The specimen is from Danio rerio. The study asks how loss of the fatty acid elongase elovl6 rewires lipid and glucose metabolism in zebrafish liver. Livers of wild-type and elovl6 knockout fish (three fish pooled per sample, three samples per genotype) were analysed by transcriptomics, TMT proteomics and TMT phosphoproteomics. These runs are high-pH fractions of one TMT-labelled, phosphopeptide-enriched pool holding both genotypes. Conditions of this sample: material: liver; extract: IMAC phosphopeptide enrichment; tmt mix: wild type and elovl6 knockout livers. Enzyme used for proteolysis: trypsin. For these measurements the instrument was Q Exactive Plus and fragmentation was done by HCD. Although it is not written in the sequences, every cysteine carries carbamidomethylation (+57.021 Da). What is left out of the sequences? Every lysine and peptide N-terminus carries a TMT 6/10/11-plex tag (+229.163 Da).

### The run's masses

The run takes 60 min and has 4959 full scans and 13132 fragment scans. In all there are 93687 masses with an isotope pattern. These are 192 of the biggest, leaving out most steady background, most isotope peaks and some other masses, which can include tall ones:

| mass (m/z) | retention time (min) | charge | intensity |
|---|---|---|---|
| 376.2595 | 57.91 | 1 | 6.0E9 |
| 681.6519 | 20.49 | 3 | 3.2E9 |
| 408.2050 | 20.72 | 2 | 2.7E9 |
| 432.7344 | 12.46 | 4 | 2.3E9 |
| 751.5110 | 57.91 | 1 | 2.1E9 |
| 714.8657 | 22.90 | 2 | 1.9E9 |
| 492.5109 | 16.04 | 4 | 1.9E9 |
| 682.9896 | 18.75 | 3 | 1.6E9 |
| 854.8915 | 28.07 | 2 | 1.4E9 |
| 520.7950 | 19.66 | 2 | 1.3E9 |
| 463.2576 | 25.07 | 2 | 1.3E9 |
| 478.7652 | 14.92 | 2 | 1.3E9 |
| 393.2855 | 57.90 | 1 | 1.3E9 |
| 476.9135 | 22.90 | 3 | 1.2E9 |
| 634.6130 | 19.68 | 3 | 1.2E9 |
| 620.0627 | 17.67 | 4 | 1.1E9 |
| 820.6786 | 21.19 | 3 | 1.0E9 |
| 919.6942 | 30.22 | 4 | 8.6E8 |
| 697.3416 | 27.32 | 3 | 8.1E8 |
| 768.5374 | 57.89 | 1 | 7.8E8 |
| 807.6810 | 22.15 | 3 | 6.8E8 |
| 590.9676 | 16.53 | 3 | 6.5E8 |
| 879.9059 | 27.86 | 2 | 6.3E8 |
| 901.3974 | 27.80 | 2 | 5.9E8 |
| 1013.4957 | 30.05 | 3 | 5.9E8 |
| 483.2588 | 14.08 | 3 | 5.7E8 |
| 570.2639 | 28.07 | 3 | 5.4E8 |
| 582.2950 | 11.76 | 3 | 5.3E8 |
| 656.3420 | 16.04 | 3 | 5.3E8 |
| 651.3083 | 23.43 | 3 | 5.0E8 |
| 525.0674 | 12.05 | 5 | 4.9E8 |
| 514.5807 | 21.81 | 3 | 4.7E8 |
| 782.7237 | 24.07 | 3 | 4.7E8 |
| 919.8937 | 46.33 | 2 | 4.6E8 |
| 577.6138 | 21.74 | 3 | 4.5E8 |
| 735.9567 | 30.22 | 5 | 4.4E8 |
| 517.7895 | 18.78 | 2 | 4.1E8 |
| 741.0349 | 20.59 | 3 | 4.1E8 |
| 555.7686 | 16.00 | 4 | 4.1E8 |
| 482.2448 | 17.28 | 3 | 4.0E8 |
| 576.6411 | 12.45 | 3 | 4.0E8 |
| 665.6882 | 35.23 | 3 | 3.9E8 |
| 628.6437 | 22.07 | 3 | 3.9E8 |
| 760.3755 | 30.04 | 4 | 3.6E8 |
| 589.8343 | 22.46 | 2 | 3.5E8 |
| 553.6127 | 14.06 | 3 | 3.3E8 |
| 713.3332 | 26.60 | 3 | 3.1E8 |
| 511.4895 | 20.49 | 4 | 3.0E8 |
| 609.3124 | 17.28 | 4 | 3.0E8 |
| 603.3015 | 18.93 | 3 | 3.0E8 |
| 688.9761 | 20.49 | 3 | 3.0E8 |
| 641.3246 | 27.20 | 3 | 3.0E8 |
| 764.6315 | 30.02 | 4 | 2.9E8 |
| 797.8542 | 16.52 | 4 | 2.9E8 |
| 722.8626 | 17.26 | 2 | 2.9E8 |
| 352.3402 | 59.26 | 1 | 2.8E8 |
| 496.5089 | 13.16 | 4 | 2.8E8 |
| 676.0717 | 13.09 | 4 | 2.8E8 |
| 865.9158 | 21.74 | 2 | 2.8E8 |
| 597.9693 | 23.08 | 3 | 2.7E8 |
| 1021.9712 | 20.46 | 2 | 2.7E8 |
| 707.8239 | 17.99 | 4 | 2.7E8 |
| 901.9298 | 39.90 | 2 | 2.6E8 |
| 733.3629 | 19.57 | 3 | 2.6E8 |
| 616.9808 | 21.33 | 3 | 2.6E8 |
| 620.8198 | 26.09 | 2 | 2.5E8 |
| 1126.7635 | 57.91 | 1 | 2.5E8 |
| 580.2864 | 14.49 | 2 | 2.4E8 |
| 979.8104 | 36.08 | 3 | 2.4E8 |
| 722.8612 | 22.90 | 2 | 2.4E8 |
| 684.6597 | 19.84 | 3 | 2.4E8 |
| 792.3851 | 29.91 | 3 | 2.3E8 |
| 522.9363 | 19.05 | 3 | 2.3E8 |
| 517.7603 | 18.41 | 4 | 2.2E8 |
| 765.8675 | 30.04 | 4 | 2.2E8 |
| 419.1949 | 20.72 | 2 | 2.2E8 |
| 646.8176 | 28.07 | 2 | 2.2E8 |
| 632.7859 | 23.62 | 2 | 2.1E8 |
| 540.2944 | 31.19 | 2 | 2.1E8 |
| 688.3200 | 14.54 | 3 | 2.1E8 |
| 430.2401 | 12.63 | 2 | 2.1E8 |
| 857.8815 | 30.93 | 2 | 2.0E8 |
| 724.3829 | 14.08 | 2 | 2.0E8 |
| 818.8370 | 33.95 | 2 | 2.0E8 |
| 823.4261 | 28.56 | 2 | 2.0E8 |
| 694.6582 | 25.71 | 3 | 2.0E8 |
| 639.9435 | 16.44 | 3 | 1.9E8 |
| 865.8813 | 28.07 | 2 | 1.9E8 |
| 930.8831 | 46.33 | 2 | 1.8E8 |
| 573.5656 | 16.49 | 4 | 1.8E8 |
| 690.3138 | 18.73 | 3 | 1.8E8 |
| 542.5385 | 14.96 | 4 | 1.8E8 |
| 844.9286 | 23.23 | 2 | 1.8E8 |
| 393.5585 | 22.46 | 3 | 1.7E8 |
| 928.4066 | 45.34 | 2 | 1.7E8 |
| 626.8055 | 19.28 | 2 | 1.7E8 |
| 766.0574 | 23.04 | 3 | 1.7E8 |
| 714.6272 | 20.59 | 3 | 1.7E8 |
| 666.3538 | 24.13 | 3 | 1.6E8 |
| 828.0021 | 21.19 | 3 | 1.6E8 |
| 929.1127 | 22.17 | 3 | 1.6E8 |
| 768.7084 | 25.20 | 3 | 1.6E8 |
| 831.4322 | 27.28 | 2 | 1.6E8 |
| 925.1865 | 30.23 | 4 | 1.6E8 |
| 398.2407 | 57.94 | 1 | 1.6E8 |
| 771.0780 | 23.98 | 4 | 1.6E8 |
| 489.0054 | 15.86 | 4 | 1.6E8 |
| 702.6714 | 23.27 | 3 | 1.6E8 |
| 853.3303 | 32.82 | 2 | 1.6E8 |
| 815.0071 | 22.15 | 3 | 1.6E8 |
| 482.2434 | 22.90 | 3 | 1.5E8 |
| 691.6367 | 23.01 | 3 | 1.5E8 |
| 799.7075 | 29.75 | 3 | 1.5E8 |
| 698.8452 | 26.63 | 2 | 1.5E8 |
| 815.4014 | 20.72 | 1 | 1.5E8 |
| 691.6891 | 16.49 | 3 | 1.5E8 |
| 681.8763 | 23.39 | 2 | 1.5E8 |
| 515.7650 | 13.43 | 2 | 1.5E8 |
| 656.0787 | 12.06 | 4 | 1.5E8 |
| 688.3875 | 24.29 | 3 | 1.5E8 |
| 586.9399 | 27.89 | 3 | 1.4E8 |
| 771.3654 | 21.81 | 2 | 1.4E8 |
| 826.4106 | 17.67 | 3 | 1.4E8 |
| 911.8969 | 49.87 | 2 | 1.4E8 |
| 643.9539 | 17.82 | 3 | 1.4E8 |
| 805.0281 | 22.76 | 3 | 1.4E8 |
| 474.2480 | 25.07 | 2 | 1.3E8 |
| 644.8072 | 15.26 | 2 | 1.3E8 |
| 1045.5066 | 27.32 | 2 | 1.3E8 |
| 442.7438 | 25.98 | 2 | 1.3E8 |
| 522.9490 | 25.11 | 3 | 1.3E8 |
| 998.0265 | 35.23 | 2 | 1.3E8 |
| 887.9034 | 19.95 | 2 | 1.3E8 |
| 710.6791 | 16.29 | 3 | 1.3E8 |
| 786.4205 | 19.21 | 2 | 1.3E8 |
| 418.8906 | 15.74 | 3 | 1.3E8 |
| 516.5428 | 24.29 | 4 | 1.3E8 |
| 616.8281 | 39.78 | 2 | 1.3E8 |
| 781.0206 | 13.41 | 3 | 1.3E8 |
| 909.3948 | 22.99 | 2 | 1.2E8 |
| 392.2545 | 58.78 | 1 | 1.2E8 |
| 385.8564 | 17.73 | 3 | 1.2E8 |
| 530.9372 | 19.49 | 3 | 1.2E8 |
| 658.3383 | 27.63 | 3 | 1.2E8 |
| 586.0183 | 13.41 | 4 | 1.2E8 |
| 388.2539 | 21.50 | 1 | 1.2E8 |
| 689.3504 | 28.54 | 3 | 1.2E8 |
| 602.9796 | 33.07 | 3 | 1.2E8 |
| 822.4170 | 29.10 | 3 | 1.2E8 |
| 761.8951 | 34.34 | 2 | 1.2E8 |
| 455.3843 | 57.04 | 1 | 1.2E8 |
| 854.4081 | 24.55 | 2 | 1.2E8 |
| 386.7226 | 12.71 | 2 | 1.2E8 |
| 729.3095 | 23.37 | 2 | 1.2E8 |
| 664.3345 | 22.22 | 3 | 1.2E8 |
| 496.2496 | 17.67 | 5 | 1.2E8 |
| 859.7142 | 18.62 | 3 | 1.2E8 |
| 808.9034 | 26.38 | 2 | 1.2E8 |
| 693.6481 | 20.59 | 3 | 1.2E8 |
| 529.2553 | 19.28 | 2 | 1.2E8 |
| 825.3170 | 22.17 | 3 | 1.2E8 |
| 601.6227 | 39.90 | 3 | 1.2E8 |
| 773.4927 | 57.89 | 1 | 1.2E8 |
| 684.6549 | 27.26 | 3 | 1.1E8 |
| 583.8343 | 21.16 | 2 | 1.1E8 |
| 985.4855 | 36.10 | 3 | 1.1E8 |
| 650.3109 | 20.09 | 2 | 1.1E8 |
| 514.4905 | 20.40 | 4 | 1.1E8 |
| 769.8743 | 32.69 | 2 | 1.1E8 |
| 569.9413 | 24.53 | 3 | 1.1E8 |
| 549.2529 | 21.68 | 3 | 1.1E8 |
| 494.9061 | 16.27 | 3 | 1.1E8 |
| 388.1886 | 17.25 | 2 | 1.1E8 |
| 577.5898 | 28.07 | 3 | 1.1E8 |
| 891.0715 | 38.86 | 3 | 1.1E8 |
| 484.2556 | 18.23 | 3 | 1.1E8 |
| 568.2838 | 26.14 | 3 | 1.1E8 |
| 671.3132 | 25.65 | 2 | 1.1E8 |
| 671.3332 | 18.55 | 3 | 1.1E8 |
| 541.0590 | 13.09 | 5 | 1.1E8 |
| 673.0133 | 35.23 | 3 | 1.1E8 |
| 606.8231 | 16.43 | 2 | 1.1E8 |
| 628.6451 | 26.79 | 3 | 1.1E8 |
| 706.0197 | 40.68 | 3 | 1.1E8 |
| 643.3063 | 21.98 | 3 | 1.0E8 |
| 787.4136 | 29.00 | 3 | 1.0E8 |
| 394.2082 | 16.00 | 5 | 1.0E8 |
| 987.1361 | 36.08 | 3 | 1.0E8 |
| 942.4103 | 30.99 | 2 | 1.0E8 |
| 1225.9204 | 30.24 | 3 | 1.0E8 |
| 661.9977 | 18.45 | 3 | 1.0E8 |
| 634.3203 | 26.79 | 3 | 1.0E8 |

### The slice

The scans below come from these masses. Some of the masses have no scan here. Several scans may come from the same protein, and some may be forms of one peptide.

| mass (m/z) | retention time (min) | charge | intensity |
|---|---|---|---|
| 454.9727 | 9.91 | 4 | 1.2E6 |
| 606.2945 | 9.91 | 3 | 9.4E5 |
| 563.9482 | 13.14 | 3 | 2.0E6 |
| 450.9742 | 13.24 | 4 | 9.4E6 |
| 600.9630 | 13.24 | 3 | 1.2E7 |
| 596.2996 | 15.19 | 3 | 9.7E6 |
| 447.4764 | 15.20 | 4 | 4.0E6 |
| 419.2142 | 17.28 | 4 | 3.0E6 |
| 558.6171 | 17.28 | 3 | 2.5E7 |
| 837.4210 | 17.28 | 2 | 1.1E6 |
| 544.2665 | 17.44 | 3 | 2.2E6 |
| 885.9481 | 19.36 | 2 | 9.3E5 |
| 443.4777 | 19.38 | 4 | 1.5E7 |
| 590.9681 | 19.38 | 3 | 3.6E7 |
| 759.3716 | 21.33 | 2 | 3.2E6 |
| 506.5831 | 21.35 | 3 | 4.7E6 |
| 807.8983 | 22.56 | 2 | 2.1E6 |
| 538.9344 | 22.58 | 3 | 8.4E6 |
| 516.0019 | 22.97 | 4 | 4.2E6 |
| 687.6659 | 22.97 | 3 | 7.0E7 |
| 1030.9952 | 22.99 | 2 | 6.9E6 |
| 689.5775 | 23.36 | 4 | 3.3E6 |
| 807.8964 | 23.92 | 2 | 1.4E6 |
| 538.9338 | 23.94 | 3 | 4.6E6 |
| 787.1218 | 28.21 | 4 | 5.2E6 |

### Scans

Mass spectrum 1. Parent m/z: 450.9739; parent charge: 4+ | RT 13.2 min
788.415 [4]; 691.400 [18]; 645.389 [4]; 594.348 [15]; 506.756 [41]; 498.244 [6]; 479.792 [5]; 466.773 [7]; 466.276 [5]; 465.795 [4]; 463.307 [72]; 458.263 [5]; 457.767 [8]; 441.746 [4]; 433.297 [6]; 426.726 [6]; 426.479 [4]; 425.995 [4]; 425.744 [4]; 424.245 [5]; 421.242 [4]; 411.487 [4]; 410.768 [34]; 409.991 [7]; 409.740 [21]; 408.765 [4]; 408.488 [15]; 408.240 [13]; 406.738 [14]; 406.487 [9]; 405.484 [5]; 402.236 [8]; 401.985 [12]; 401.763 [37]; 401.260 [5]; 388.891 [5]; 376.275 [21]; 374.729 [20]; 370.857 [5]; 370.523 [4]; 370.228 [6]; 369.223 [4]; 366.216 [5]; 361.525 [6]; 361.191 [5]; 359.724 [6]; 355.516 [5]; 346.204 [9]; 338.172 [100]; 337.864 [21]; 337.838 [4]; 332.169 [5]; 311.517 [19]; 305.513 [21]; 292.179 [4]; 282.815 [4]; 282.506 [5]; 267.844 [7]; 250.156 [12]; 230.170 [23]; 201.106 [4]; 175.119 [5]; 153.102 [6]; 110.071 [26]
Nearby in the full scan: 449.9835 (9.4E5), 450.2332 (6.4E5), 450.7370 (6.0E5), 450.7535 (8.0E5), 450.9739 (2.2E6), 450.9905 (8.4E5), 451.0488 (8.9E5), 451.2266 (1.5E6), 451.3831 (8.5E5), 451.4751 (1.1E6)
Marked peaks: {"imm. H": 110.071, "whole tag": 230.170, "b4³⁺": 282.815, "y4²⁺": 346.204, "b4-H3PO4²⁺": 374.729, "y1": 376.275, "precursor-H3PO4⁴⁺": 426.479, "precursor-H3PO4⁴⁺+i": 426.726, "y2": 463.307, "b6-H3PO4²⁺": 506.756, "y3": 594.348, "y4": 691.400}
ID: HRRS(ph)PS(ph)PMSK
Match probability: 0.99
Source protein: Serine/arginine repetitive matrix protein 1 (srrm1, Q6PEG8)

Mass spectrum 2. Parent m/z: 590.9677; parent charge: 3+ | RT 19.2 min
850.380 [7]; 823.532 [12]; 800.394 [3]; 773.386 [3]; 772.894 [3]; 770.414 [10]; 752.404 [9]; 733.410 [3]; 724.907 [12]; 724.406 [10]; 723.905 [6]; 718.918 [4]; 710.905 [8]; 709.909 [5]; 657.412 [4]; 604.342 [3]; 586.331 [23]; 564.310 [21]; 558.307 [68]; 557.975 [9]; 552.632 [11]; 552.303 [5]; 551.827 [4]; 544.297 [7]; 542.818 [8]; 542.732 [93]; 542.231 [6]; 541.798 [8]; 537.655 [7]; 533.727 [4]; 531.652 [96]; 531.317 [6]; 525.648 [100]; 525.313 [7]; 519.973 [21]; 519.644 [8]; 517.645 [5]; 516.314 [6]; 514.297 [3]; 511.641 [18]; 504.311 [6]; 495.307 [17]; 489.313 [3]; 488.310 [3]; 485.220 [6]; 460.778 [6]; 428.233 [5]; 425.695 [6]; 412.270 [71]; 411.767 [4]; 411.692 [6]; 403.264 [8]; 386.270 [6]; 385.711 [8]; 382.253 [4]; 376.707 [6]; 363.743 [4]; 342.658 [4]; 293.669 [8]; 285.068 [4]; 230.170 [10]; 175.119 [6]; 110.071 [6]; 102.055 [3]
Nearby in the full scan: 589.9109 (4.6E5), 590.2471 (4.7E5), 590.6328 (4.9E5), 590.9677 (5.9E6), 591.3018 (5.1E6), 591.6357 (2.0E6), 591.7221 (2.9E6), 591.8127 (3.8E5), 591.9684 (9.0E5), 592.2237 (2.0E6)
Marked peaks: {"y1": 175.119, "whole tag": 230.170, "b3-H3PO4²⁺": 293.669, "b3²⁺": 342.658, "y4²⁺": 363.743, "b1": 386.270, "y5²⁺": 412.270, "b5-H3PO4²⁺": 425.695, "a2": 489.313, "y7-H3PO4²⁺": 495.307, "y7²⁺": 544.297, "precursor-H3PO4³⁺": 558.307, "b3-H3PO4": 586.331, "y5": 823.532, "b5-H3PO4": 850.380}
ID: RMS(ph)PS(ph)PPPKR
Match probability: 0.99
Source protein: Serine/arginine repetitive matrix protein 1 (srrm1, Q6PEG8)

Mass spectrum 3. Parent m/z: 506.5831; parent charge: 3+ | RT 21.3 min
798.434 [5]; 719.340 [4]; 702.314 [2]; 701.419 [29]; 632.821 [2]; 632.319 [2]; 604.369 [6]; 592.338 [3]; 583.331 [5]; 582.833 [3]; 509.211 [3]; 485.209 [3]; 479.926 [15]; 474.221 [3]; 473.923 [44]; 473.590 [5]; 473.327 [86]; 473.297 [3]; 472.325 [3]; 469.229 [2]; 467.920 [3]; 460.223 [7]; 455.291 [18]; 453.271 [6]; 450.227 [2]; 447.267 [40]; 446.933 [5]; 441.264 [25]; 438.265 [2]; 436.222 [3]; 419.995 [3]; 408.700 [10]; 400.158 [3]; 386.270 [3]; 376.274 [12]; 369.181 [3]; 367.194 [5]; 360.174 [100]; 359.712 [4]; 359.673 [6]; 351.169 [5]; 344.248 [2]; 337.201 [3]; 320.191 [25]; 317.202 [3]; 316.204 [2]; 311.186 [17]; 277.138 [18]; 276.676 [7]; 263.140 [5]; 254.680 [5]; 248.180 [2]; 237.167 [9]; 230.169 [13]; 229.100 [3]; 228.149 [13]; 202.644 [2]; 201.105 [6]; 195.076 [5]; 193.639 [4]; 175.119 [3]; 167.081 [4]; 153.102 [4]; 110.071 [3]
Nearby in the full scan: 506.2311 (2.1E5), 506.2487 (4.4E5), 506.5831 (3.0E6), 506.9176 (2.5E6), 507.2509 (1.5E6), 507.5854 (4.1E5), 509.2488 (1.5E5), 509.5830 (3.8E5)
Marked peaks: {"b1²⁺": 193.639, "int PM-CO": 201.105, "b2-H3PO4²⁺": 228.149, "int PM": 229.100, "whole tag": 230.169, "y2²⁺": 237.167, "b3-H3PO4²⁺": 276.676, "b2²⁺": 277.138, "b4-H3PO4²⁺": 360.174, "y1": 376.274, "b1": 386.270, "b4-H2O²⁺": 400.158, "b5-H3PO4²⁺": 408.700, "b2-H3PO4": 455.291, "y2": 473.327, "precursor-H3PO4³⁺": 473.923, "b6-H3PO4²⁺": 474.221, "y3": 604.369, "y4": 701.419, "b4-H3PO4": 719.340}
ID: RS(ph)PS(ph)PMPK
Match probability: 0.99
Source protein: Serine/arginine repetitive matrix protein 1 (srrm1, Q6PEG8)

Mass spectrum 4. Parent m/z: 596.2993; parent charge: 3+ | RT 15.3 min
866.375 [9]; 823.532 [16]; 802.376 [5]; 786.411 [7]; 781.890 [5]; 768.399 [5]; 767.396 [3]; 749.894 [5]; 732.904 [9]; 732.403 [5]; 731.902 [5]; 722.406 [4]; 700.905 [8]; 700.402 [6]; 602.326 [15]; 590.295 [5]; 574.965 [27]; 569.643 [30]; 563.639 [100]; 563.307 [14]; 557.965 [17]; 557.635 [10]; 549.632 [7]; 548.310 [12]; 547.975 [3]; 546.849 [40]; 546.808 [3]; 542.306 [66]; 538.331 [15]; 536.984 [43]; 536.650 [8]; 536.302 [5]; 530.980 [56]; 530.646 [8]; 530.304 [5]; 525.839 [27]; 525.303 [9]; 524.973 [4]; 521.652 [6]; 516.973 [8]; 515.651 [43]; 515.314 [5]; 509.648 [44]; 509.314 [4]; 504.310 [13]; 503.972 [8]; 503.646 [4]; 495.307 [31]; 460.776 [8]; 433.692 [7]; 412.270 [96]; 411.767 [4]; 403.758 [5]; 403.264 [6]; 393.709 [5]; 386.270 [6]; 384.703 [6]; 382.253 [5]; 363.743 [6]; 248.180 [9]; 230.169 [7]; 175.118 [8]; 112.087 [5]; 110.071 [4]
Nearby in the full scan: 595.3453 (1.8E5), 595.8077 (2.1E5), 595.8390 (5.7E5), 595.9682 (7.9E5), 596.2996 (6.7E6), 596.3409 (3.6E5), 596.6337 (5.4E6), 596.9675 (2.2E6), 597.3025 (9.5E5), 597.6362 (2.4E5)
Relative to scan 2, this peptide measures about 15.99 Da heavier. Recurring here: scan 2's b1, y1, y4²⁺, y5 and y5²⁺.
Marked peaks: {"imm. R-NH3": 112.087, "y1": 175.118, "whole tag": 230.169, "y4²⁺": 363.743, "b1": 386.270, "y5-NH3²⁺": 403.758, "y5²⁺": 412.270, "b5-H3PO4²⁺": 433.692, "y7-H3PO4²⁺": 495.307, "precursor-H3PO4³⁺": 563.639, "precursor-CH4SO³⁺": 574.965, "precursor-H2O³⁺": 590.295, "b3-H3PO4": 602.326, "y5": 823.532, "b5-H3PO4": 866.375}
ID: RM(ox)S(ph)PS(ph)PPPKR
Match probability: 0.98
Source protein: Serine/arginine repetitive matrix protein 1 (srrm1, Q6PEG8)

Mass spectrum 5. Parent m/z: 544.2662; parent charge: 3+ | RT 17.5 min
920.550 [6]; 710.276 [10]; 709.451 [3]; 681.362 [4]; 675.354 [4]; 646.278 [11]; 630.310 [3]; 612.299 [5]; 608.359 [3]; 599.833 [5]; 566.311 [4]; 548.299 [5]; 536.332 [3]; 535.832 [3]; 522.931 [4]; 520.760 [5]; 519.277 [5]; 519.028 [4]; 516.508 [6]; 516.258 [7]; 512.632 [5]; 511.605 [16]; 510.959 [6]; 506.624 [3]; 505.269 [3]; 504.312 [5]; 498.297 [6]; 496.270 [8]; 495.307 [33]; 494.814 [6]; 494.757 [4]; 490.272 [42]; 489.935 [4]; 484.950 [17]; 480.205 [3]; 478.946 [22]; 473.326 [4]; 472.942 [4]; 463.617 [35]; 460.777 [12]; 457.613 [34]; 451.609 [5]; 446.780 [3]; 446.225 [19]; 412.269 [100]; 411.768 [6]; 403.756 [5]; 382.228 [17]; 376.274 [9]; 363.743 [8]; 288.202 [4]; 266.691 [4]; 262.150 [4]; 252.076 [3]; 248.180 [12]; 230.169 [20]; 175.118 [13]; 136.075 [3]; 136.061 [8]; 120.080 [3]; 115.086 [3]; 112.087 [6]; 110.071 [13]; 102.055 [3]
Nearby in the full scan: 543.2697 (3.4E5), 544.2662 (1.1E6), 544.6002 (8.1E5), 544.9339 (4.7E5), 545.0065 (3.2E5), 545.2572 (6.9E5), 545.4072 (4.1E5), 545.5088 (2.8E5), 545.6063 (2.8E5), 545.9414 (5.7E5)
Relative to scan 4, the neutral mass is about 156.10 Da lighter. Recurring here: that scan's y1, y4²⁺ and y5²⁺.
Marked peaks: {"imm. R-NH3": 112.087, "y1": 175.118, "whole tag": 230.169, "y2²⁺": 266.691, "y4²⁺": 363.743, "y5-NH3²⁺": 403.756, "y5²⁺": 412.269, "b2-H3PO4": 446.225, "y6-H3PO4²⁺": 446.780, "b2-CH4SO": 480.205, "y7-H3PO4²⁺": 495.307, "precursor-H3PO4³⁺": 511.605, "precursor-CH4SO³⁺": 522.931, "y4-NH3": 709.451, "b4-H3PO4": 710.276}
ID: M(ox)S(ph)PS(ph)PPPKR
Match probability: 0.99
Source protein: Serine/arginine repetitive matrix protein 1 (srrm1, Q6PEG8)

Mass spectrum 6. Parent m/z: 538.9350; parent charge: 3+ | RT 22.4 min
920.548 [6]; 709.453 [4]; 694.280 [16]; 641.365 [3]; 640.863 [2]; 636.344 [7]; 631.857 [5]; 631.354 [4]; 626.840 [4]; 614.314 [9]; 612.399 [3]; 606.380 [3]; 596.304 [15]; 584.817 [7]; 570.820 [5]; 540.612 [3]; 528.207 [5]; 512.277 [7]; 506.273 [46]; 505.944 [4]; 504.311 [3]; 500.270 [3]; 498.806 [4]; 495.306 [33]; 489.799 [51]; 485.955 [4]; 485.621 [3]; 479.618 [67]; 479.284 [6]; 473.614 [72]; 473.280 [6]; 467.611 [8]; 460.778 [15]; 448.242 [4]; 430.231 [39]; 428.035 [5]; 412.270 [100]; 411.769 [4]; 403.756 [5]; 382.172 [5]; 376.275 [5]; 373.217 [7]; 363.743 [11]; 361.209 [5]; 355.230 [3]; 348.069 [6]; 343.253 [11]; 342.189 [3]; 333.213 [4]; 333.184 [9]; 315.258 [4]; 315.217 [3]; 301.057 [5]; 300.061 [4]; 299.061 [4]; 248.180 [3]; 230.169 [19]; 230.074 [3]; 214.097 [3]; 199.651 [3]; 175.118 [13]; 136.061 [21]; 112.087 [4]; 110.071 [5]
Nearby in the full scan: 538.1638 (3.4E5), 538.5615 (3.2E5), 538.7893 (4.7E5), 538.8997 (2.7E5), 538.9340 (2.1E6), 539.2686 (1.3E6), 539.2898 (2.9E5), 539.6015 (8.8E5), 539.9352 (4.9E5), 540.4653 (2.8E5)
Compared with scan 5, the neutral mass is about 15.99 Da lighter. Shared peaks include that scan's y1, y4²⁺ and y5²⁺.
Marked peaks: {"imm. R-NH3": 112.087, "y1": 175.118, "whole tag": 230.169, "y3²⁺": 315.217, "a1": 333.213, "y4-NH3²⁺": 355.230, "b1": 361.209, "y4²⁺": 363.743, "y5-NH3²⁺": 403.756, "y5²⁺": 412.270, "b2-H3PO4": 430.231, "y7-H3PO4²⁺": 495.306, "precursor-H3PO4³⁺": 506.273, "b2": 528.207, "y3-NH3": 612.399, "b4-H3PO4": 694.280, "y4-NH3": 709.453}
ID: MS(ph)PS(ph)PPPKR
Match probability: 0.99
Source protein: Serine/arginine repetitive matrix protein 1 (srrm1, Q6PEG8)

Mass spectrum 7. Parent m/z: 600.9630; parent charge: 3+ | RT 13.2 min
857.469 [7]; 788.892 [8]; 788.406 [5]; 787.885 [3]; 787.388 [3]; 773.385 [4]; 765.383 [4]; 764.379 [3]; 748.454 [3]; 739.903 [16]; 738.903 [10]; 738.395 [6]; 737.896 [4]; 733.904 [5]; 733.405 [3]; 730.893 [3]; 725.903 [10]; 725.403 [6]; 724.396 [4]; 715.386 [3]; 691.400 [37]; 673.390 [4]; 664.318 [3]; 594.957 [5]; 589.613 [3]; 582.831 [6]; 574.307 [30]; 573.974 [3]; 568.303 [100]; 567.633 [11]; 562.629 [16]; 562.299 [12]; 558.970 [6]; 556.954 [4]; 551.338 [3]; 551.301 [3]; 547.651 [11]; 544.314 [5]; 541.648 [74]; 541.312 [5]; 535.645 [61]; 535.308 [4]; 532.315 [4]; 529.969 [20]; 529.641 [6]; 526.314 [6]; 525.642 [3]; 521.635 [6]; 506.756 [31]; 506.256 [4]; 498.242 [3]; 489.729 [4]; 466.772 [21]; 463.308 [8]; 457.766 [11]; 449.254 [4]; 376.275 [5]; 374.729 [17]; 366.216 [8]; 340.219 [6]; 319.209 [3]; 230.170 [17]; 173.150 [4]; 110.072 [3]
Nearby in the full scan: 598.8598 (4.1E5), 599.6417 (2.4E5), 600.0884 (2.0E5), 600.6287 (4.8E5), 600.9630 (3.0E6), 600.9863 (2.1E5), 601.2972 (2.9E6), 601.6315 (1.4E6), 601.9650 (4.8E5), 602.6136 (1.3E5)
Same neutral mass as scan 1, in a different charge state and at about the same time. Recurring here: that scan's y1, y2 and y4.
Marked peaks: {"imm. H": 110.072, "whole tag": 230.170, "b3²⁺": 340.219, "b4-H3PO4²⁺": 374.729, "y1": 376.275, "y2": 463.308, "b6-H3PO4²⁺": 506.756, "precursor-H3PO4³⁺": 568.303, "precursor-H2O³⁺": 594.957, "b9-H3PO4²⁺": 664.318, "y4-H2O": 673.390, "y4": 691.400, "b4-H3PO4": 748.454, "y6-H3PO4": 857.469}
ID: HRRS(ph)PS(ph)PMSK
Match probability: 0.99
Source protein: Serine/arginine repetitive matrix protein 1 (srrm1, Q6PEG8)

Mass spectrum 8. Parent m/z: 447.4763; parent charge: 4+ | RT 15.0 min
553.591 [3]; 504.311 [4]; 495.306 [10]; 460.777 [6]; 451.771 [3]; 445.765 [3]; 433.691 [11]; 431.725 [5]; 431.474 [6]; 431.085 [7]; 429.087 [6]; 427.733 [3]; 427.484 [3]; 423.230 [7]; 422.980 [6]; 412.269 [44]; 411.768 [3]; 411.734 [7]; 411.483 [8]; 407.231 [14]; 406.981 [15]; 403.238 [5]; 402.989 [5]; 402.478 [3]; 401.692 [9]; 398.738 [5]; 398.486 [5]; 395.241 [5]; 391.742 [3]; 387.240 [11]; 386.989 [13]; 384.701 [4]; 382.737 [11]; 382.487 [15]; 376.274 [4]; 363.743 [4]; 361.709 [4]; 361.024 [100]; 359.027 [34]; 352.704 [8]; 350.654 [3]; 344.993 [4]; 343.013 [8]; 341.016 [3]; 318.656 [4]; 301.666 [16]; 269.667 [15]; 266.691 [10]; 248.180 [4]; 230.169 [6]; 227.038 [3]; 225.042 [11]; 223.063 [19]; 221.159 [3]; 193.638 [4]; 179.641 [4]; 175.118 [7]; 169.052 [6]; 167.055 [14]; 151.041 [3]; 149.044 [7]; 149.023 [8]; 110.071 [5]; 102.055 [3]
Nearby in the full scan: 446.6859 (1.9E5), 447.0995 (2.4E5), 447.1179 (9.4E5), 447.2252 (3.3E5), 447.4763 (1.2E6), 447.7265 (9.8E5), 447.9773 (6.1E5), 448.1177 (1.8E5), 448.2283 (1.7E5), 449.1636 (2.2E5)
Same neutral mass as scan 4, in a different charge state and at about the same time. Recurring here: scan 4's y1, y4²⁺ and y5²⁺.
Marked peaks: {"y1": 175.118, "b1²⁺": 193.638, "whole tag": 230.169, "y2²⁺": 266.691, "b3-H3PO4²⁺": 301.666, "b3²⁺": 350.654, "y4²⁺": 363.743, "y5²⁺": 412.269, "precursor-H3PO4⁴⁺": 422.980, "precursor-H3PO4⁴⁺+i": 423.230, "precursor-CH4SO⁴⁺": 431.474, "precursor-CH4SO⁴⁺+i": 431.725, "b5-H3PO4²⁺": 433.691, "y7-H3PO4²⁺": 495.306}
ID: RM(ox)S(ph)PS(ph)PPPKR
Match probability: 0.99
Source protein: Serine/arginine repetitive matrix protein 1 (srrm1, Q6PEG8)

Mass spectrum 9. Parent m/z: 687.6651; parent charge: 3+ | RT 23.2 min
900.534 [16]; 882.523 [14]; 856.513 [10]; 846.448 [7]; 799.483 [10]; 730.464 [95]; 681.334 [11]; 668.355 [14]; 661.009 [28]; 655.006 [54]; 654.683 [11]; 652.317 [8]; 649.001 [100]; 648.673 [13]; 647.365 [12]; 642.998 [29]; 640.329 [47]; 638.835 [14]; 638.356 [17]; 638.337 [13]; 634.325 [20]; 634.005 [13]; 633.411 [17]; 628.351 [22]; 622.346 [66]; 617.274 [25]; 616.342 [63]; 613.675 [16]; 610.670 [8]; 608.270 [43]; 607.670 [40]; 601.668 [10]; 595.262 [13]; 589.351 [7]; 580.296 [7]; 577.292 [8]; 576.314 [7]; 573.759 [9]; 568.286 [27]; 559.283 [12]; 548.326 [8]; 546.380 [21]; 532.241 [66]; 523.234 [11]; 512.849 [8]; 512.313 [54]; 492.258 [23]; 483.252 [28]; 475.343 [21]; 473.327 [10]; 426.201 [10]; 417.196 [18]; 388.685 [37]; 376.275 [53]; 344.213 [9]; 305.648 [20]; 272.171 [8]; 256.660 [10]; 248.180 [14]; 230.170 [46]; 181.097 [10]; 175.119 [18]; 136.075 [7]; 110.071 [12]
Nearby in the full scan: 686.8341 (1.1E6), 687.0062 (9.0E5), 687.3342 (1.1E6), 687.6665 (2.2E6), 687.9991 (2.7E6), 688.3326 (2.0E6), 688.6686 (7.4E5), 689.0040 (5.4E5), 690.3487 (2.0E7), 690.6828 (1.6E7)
Marked peaks: {"whole tag": 230.170, "b3-H3PO4²⁺": 256.660, "b3²⁺": 305.648, "y1": 376.275, "b5-H3PO4²⁺": 388.685, "b6-H3PO4²⁺": 417.196, "y2": 475.343, "b3-H3PO4": 512.313, "b8-H3PO4²⁺": 523.234, "y3": 546.380, "b9-H3PO4²⁺": 573.759, "b10-H3PO4²⁺": 617.274, "y4": 633.411, "precursor-H3PO4³⁺": 655.006, "y5": 730.464, "y6-H2O": 799.483, "y7-H2O": 900.534}
ID: GRS(ph)PS(ph)GPDTSPSAVK
Match probability: 0.45
Also possible: GRS(ph)PSGPDTS(ph)PSAVK 0.40; GRS(ph)PSGPDT(ph)SPSAVK 0.15
The fragments leave the site open.
Source protein: Serine/arginine repetitive matrix protein 1 (srrm1, Q6PEG8)

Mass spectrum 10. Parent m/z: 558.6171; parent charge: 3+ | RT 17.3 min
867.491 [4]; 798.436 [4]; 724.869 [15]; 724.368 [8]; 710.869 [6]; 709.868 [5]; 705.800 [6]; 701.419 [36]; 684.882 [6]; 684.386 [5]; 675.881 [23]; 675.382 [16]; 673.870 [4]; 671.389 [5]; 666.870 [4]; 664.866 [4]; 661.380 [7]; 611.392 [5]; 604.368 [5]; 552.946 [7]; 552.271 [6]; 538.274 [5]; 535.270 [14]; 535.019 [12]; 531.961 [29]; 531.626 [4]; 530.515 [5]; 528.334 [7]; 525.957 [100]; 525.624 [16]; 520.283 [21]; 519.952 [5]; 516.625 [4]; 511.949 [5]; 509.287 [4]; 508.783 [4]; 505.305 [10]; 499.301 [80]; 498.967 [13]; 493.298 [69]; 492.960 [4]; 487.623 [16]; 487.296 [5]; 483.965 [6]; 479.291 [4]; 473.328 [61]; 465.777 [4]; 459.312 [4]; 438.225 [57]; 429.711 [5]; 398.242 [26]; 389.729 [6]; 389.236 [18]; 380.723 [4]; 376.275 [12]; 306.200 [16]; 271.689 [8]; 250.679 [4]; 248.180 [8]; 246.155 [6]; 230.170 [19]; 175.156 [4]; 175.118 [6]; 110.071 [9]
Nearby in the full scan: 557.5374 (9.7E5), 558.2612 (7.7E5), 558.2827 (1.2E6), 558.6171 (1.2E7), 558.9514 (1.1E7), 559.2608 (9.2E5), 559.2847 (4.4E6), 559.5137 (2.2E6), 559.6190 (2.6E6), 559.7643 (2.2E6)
Relative to scan 3, this peptide measures about 156.10 Da heavier. The peaks in common include that scan's y1, y2, y3 and y4. Moved by the same mass, divided by the ion's charge: scan 3's b1²⁺ to 271.689 (b2²⁺ here).
Marked peaks: {"whole tag": 230.170, "b2²⁺": 271.689, "b3-H3PO4²⁺": 306.200, "y1": 376.275, "b5-H3PO4²⁺": 438.225, "y2": 473.328, "precursor-H3PO4³⁺": 525.957, "b7-H3PO4²⁺": 552.271, "y3": 604.368, "b3-H3PO4": 611.392, "y4": 701.419, "y6-H3PO4": 867.491}
ID: RRS(ph)PS(ph)PMPK
Match probability: 0.99
Source protein: Serine/arginine repetitive matrix protein 1 (srrm1, Q6PEG8)

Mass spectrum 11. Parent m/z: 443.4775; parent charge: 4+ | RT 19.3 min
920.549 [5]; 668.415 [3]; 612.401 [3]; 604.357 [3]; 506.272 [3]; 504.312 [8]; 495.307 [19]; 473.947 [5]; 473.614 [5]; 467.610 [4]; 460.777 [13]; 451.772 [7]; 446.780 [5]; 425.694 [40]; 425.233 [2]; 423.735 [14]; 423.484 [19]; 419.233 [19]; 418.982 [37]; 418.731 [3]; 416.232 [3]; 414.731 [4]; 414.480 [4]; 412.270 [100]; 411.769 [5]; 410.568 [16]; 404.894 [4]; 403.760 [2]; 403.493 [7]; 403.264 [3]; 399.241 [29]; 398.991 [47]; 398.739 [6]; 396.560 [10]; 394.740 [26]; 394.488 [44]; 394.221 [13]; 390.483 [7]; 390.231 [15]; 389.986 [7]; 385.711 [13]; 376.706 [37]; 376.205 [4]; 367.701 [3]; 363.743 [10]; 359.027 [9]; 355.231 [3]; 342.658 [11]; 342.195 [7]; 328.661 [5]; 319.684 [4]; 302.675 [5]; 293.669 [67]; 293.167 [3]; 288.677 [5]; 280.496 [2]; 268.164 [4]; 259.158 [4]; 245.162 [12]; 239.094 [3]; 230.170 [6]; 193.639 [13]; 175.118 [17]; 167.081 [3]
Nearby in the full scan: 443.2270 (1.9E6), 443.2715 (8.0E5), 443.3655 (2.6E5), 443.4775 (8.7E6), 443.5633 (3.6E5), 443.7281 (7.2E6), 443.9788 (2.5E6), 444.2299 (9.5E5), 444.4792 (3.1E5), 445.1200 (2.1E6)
The same neutral mass as scan 2, in a different charge state and at about the same time. Shared peaks include that scan's b3²⁺, y1, y4²⁺ and y5²⁺.
Marked peaks: {"y1": 175.118, "b1²⁺": 193.639, "whole tag": 230.170, "b2²⁺": 259.158, "b3-H3PO4²⁺": 293.669, "b4-H3PO4²⁺": 342.195, "b3²⁺": 342.658, "y4-NH3²⁺": 355.231, "y4²⁺": 363.743, "y5-NH3²⁺": 403.760, "y5²⁺": 412.270, "precursor-H3PO4⁴⁺": 418.982, "precursor-H3PO4⁴⁺+i": 419.233, "b5-H3PO4²⁺": 425.694, "y6-H3PO4²⁺": 446.780, "y7-H3PO4²⁺": 495.307, "y3-NH3": 612.401}
ID: RMS(ph)PS(ph)PPPKR
Match probability: 0.99
Source protein: Serine/arginine repetitive matrix protein 1 (srrm1, Q6PEG8)

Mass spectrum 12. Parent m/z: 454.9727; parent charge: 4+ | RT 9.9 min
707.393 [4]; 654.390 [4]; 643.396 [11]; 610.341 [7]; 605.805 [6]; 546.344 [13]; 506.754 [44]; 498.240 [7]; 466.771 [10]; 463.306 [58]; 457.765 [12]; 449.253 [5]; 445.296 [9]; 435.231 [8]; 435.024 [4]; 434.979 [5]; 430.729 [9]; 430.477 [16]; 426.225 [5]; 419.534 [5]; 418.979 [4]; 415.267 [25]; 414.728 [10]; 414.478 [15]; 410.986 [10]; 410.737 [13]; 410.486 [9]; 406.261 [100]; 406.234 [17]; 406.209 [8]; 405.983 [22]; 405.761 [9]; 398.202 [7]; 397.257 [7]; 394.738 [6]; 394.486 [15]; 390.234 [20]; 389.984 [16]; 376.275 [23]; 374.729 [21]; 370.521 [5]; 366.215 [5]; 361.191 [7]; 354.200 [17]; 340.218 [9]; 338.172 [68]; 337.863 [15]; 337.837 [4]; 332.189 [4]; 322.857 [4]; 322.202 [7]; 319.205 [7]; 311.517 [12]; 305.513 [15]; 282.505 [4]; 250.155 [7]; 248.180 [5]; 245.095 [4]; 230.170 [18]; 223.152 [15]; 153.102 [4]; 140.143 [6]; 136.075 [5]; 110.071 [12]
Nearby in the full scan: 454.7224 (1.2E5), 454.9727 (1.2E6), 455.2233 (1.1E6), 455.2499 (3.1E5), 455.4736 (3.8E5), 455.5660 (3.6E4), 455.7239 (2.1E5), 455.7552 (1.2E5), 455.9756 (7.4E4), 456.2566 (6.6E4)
Against scan 7, this peptide measures about 15.99 Da heavier. Shared peaks include that scan's b3²⁺, y1 and y2. Moved by the same mass: scan 7's y4 to 707.393.
Marked peaks: {"imm. H": 110.071, "y2-H2O²⁺": 223.152, "whole tag": 230.170, "y4-CH4SO²⁺": 322.202, "b3²⁺": 340.218, "y4²⁺": 354.200, "b4-H3PO4²⁺": 374.729, "y1": 376.275, "precursor-H3PO4⁴⁺": 430.477, "precursor-H3PO4⁴⁺+i": 430.729, "y2-H2O": 445.296, "y2": 463.306, "b6-H3PO4²⁺": 506.754, "y3-CH4SO": 546.344, "y3": 610.341, "y4-CH4SO": 643.396, "y4": 707.393}
ID: HRRS(ph)PS(ph)PM(ox)SK
Match probability: 0.99
Source protein: Serine/arginine repetitive matrix protein 1 (srrm1, Q6PEG8)

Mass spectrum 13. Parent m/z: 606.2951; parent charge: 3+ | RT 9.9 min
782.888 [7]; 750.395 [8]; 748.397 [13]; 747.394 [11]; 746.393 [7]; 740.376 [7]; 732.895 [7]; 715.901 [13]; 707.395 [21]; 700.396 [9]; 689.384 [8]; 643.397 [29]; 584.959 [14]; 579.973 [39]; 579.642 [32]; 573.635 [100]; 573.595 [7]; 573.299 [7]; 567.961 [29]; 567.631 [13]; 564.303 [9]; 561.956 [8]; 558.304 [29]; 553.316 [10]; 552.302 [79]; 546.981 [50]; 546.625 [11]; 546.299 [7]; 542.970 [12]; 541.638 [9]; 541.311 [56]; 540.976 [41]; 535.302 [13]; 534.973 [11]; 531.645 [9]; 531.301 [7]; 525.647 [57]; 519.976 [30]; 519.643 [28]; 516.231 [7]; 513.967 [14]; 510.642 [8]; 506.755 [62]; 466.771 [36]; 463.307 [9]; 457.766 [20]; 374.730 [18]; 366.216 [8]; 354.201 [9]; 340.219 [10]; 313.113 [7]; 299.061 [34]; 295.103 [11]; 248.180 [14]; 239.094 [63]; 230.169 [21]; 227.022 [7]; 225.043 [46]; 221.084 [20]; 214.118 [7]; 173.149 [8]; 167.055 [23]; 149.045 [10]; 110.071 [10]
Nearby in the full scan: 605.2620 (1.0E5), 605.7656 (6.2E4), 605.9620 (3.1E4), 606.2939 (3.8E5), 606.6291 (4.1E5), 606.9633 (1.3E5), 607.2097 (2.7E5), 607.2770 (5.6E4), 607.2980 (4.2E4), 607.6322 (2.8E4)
The same neutral mass as scan 12, in a different charge state and at about the same time. The peaks in common include that scan's b3²⁺, y2, y4 and y4²⁺.
Marked peaks: {"imm. H": 110.071, "whole tag": 230.169, "b3²⁺": 340.219, "y4²⁺": 354.201, "b4-H3PO4²⁺": 374.730, "y2": 463.307, "b6-H3PO4²⁺": 506.755, "precursor-H3PO4³⁺": 573.635, "precursor-CH4SO³⁺": 584.959, "y4-CH4SO": 643.397, "y4-H2O": 689.384, "y4": 707.395}
ID: HRRS(ph)PS(ph)PM(ox)SK
Match probability: 0.90
Source protein: Serine/arginine repetitive matrix protein 1 (srrm1, Q6PEG8)

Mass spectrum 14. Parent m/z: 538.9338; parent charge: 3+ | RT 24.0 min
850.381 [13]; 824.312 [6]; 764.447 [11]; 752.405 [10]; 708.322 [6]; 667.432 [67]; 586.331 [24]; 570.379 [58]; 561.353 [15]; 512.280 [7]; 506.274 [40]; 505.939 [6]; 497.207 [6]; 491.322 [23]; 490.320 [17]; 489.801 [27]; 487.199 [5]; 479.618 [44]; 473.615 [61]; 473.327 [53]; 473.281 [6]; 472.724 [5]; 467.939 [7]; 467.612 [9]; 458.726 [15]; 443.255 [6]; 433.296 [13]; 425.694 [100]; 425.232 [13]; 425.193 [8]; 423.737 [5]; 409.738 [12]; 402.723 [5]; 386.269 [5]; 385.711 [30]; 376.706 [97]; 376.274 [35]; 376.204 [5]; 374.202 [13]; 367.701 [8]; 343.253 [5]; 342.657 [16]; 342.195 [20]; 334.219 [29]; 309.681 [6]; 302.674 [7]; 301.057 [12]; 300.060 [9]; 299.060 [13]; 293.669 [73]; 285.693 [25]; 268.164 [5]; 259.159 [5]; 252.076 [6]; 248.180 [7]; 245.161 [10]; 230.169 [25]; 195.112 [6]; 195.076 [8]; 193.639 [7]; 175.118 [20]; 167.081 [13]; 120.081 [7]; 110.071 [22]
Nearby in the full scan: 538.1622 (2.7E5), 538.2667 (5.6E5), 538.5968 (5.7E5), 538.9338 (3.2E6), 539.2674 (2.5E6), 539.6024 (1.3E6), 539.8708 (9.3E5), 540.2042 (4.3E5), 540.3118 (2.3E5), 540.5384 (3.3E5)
Compared with scan 11, this peptide measures about 156.10 Da lighter. The peaks in common include that scan's b1²⁺, b2²⁺ and b3²⁺. Moved by the same mass, divided by the ion's charge: scan 11's y4²⁺ to 285.693 (y3²⁺ here), y5²⁺ to 334.219 (y4²⁺ here).
Marked peaks: {"b1²⁺": 193.639, "int PP": 195.112, "whole tag": 230.169, "b2²⁺": 259.159, "y3²⁺": 285.693, "b3-H3PO4²⁺": 293.669, "y4²⁺": 334.219, "b4-H3PO4²⁺": 342.195, "b3²⁺": 342.657, "y1": 376.274, "b1": 386.269, "b5-H3PO4²⁺": 425.694, "y2": 473.327, "precursor-H3PO4³⁺": 506.274, "y3": 570.379, "b3-H3PO4": 586.331, "y4": 667.432, "b5-H3PO4": 850.381}
ID: RMS(ph)PS(ph)PPPK
Match probability: 0.99
Source protein: Serine/arginine repetitive matrix protein 1 (srrm1, Q6PEG8)

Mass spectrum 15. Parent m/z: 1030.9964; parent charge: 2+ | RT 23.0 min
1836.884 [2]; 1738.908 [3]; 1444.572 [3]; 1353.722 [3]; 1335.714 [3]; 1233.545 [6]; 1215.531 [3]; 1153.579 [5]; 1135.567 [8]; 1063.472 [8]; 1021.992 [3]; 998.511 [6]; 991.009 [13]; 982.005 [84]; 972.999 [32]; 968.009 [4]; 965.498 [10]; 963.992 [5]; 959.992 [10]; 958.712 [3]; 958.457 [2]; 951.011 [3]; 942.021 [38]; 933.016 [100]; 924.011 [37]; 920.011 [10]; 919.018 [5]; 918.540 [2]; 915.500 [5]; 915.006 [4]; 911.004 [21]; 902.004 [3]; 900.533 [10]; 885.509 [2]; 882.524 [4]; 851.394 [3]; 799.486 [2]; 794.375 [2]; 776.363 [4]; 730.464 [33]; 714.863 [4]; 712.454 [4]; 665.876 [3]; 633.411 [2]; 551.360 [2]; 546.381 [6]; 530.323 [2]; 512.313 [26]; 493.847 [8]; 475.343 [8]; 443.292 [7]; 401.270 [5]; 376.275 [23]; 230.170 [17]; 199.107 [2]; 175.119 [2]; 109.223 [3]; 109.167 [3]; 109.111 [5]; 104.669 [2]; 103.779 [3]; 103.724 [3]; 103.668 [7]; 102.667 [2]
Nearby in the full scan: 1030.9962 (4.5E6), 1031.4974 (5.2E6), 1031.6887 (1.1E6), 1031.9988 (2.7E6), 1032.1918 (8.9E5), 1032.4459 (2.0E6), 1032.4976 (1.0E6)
Marked peaks: {"whole tag": 230.170, "y1": 376.275, "b2": 443.292, "y2": 475.343, "b3-H3PO4": 512.313, "y3": 546.381, "y4": 633.411, "y5-H2O": 712.454, "y5": 730.464, "b5-H2O": 776.363, "b5": 794.375, "y6-H3PO4": 799.486, "b6": 851.394, "y7-H3PO4": 900.533, "b8-H3PO4": 965.498, "precursor-H3PO4²⁺": 982.005, "y7": 998.511, "precursor-H2O²⁺": 1021.992, "b8": 1063.472, "b10-H3PO4": 1233.545, "y12-H3PO4": 1353.722}
ID: GRS(ph)PSGPDTS(ph)PSAVK
Match probability: 0.85
Also possible: GRSPS(ph)GPDTS(ph)PSAVK 0.05
The fragments leave the site open.
Source protein: Serine/arginine repetitive matrix protein 1 (srrm1, Q6PEG8)

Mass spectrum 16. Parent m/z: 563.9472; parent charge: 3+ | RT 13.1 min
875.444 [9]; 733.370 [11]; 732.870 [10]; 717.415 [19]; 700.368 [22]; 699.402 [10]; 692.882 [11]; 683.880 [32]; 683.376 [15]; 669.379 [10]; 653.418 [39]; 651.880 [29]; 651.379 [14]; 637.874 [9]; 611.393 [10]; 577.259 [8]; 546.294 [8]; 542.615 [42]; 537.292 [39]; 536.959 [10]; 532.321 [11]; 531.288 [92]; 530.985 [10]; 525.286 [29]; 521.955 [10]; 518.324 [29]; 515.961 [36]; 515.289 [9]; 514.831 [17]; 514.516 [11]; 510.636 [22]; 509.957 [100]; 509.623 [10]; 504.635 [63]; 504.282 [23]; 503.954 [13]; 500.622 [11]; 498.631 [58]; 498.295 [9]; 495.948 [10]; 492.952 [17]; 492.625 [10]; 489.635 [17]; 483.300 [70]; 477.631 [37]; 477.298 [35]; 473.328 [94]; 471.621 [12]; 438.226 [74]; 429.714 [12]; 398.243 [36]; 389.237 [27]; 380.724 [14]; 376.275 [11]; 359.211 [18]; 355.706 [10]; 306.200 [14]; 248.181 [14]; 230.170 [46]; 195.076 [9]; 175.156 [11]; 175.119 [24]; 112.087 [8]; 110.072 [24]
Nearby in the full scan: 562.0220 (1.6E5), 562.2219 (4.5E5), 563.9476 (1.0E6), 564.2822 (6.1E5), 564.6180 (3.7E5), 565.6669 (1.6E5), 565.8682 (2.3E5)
Compared with scan 10, the neutral mass is about 15.99 Da heavier. Recurring here: scan 10's y1 and y2. Moved by the same mass: scan 10's y4 to 717.415.
Marked peaks: {"imm. R-NH3": 112.087, "whole tag": 230.170, "b3-H3PO4²⁺": 306.200, "y4²⁺": 359.211, "y1": 376.275, "b5-H3PO4²⁺": 438.226, "y2": 473.328, "precursor-H3PO4³⁺": 531.288, "precursor-CH4SO³⁺": 542.615, "b3-H3PO4": 611.393, "y4-CH4SO": 653.418, "y4-H2O": 699.402, "y4": 717.415, "b5-H3PO4": 875.444}
ID: RRS(ph)PS(ph)PM(ox)PK
Match probability: 0.95
Source protein: Serine/arginine repetitive matrix protein 1 (srrm1, Q6PEG8)

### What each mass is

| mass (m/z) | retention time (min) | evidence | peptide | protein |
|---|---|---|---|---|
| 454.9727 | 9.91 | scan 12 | HRRS(ph)PS(ph)PM(ox)SK | srrm1 |
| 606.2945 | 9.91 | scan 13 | HRRS(ph)PS(ph)PM(ox)SK | srrm1 |
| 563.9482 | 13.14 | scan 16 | RRS(ph)PS(ph)PM(ox)PK | srrm1 |
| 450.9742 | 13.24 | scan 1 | HRRS(ph)PS(ph)PMSK | srrm1 |
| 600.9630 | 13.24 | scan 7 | HRRS(ph)PS(ph)PMSK | srrm1 |
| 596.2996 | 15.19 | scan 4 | RM(ox)S(ph)PS(ph)PPPKR | srrm1 |
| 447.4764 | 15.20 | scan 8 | RM(ox)S(ph)PS(ph)PPPKR | srrm1 |
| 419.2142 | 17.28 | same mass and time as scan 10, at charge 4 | RRS(ph)PS(ph)PMPK | srrm1 |
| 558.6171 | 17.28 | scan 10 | RRS(ph)PS(ph)PMPK | srrm1 |
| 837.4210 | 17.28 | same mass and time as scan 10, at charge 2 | RRS(ph)PS(ph)PMPK | srrm1 |
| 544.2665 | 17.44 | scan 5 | M(ox)S(ph)PS(ph)PPPKR | srrm1 |
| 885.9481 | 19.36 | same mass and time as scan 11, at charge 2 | RMS(ph)PS(ph)PPPKR | srrm1 |
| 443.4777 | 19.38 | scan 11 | RMS(ph)PS(ph)PPPKR | srrm1 |
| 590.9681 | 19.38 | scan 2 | RMS(ph)PS(ph)PPPKR | srrm1 |
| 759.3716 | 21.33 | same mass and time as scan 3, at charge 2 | RS(ph)PS(ph)PMPK | srrm1 |
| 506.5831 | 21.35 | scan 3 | RS(ph)PS(ph)PMPK | srrm1 |
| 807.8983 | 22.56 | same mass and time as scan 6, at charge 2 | MS(ph)PS(ph)PPPKR | srrm1 |
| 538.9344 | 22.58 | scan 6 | MS(ph)PS(ph)PPPKR | srrm1 |
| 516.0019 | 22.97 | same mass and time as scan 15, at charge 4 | GRS(ph)PSGPDTS(ph)PSAVK (site uncertain) | srrm1 |
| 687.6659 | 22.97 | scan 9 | GRS(ph)PS(ph)GPDTSPSAVK (site uncertain) | srrm1 |
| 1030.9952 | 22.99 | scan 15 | GRS(ph)PSGPDTS(ph)PSAVK (site uncertain) | srrm1 |
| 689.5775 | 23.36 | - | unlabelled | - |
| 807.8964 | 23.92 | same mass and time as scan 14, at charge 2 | RMS(ph)PS(ph)PPPK | srrm1 |
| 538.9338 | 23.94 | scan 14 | RMS(ph)PS(ph)PPPK | srrm1 |
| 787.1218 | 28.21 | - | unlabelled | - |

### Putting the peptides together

- Scans 1, 2, 3, 4, 5, 6, 7, 8, 9, 10, 11, 12, 13, 14, 15 and 16: 7 peptides of Serine/arginine repetitive matrix protein 1 (srrm1, Q6PEG8). These scans cover residues 382-396, 566-574, 586-595 and 624-633 of its 896 residues.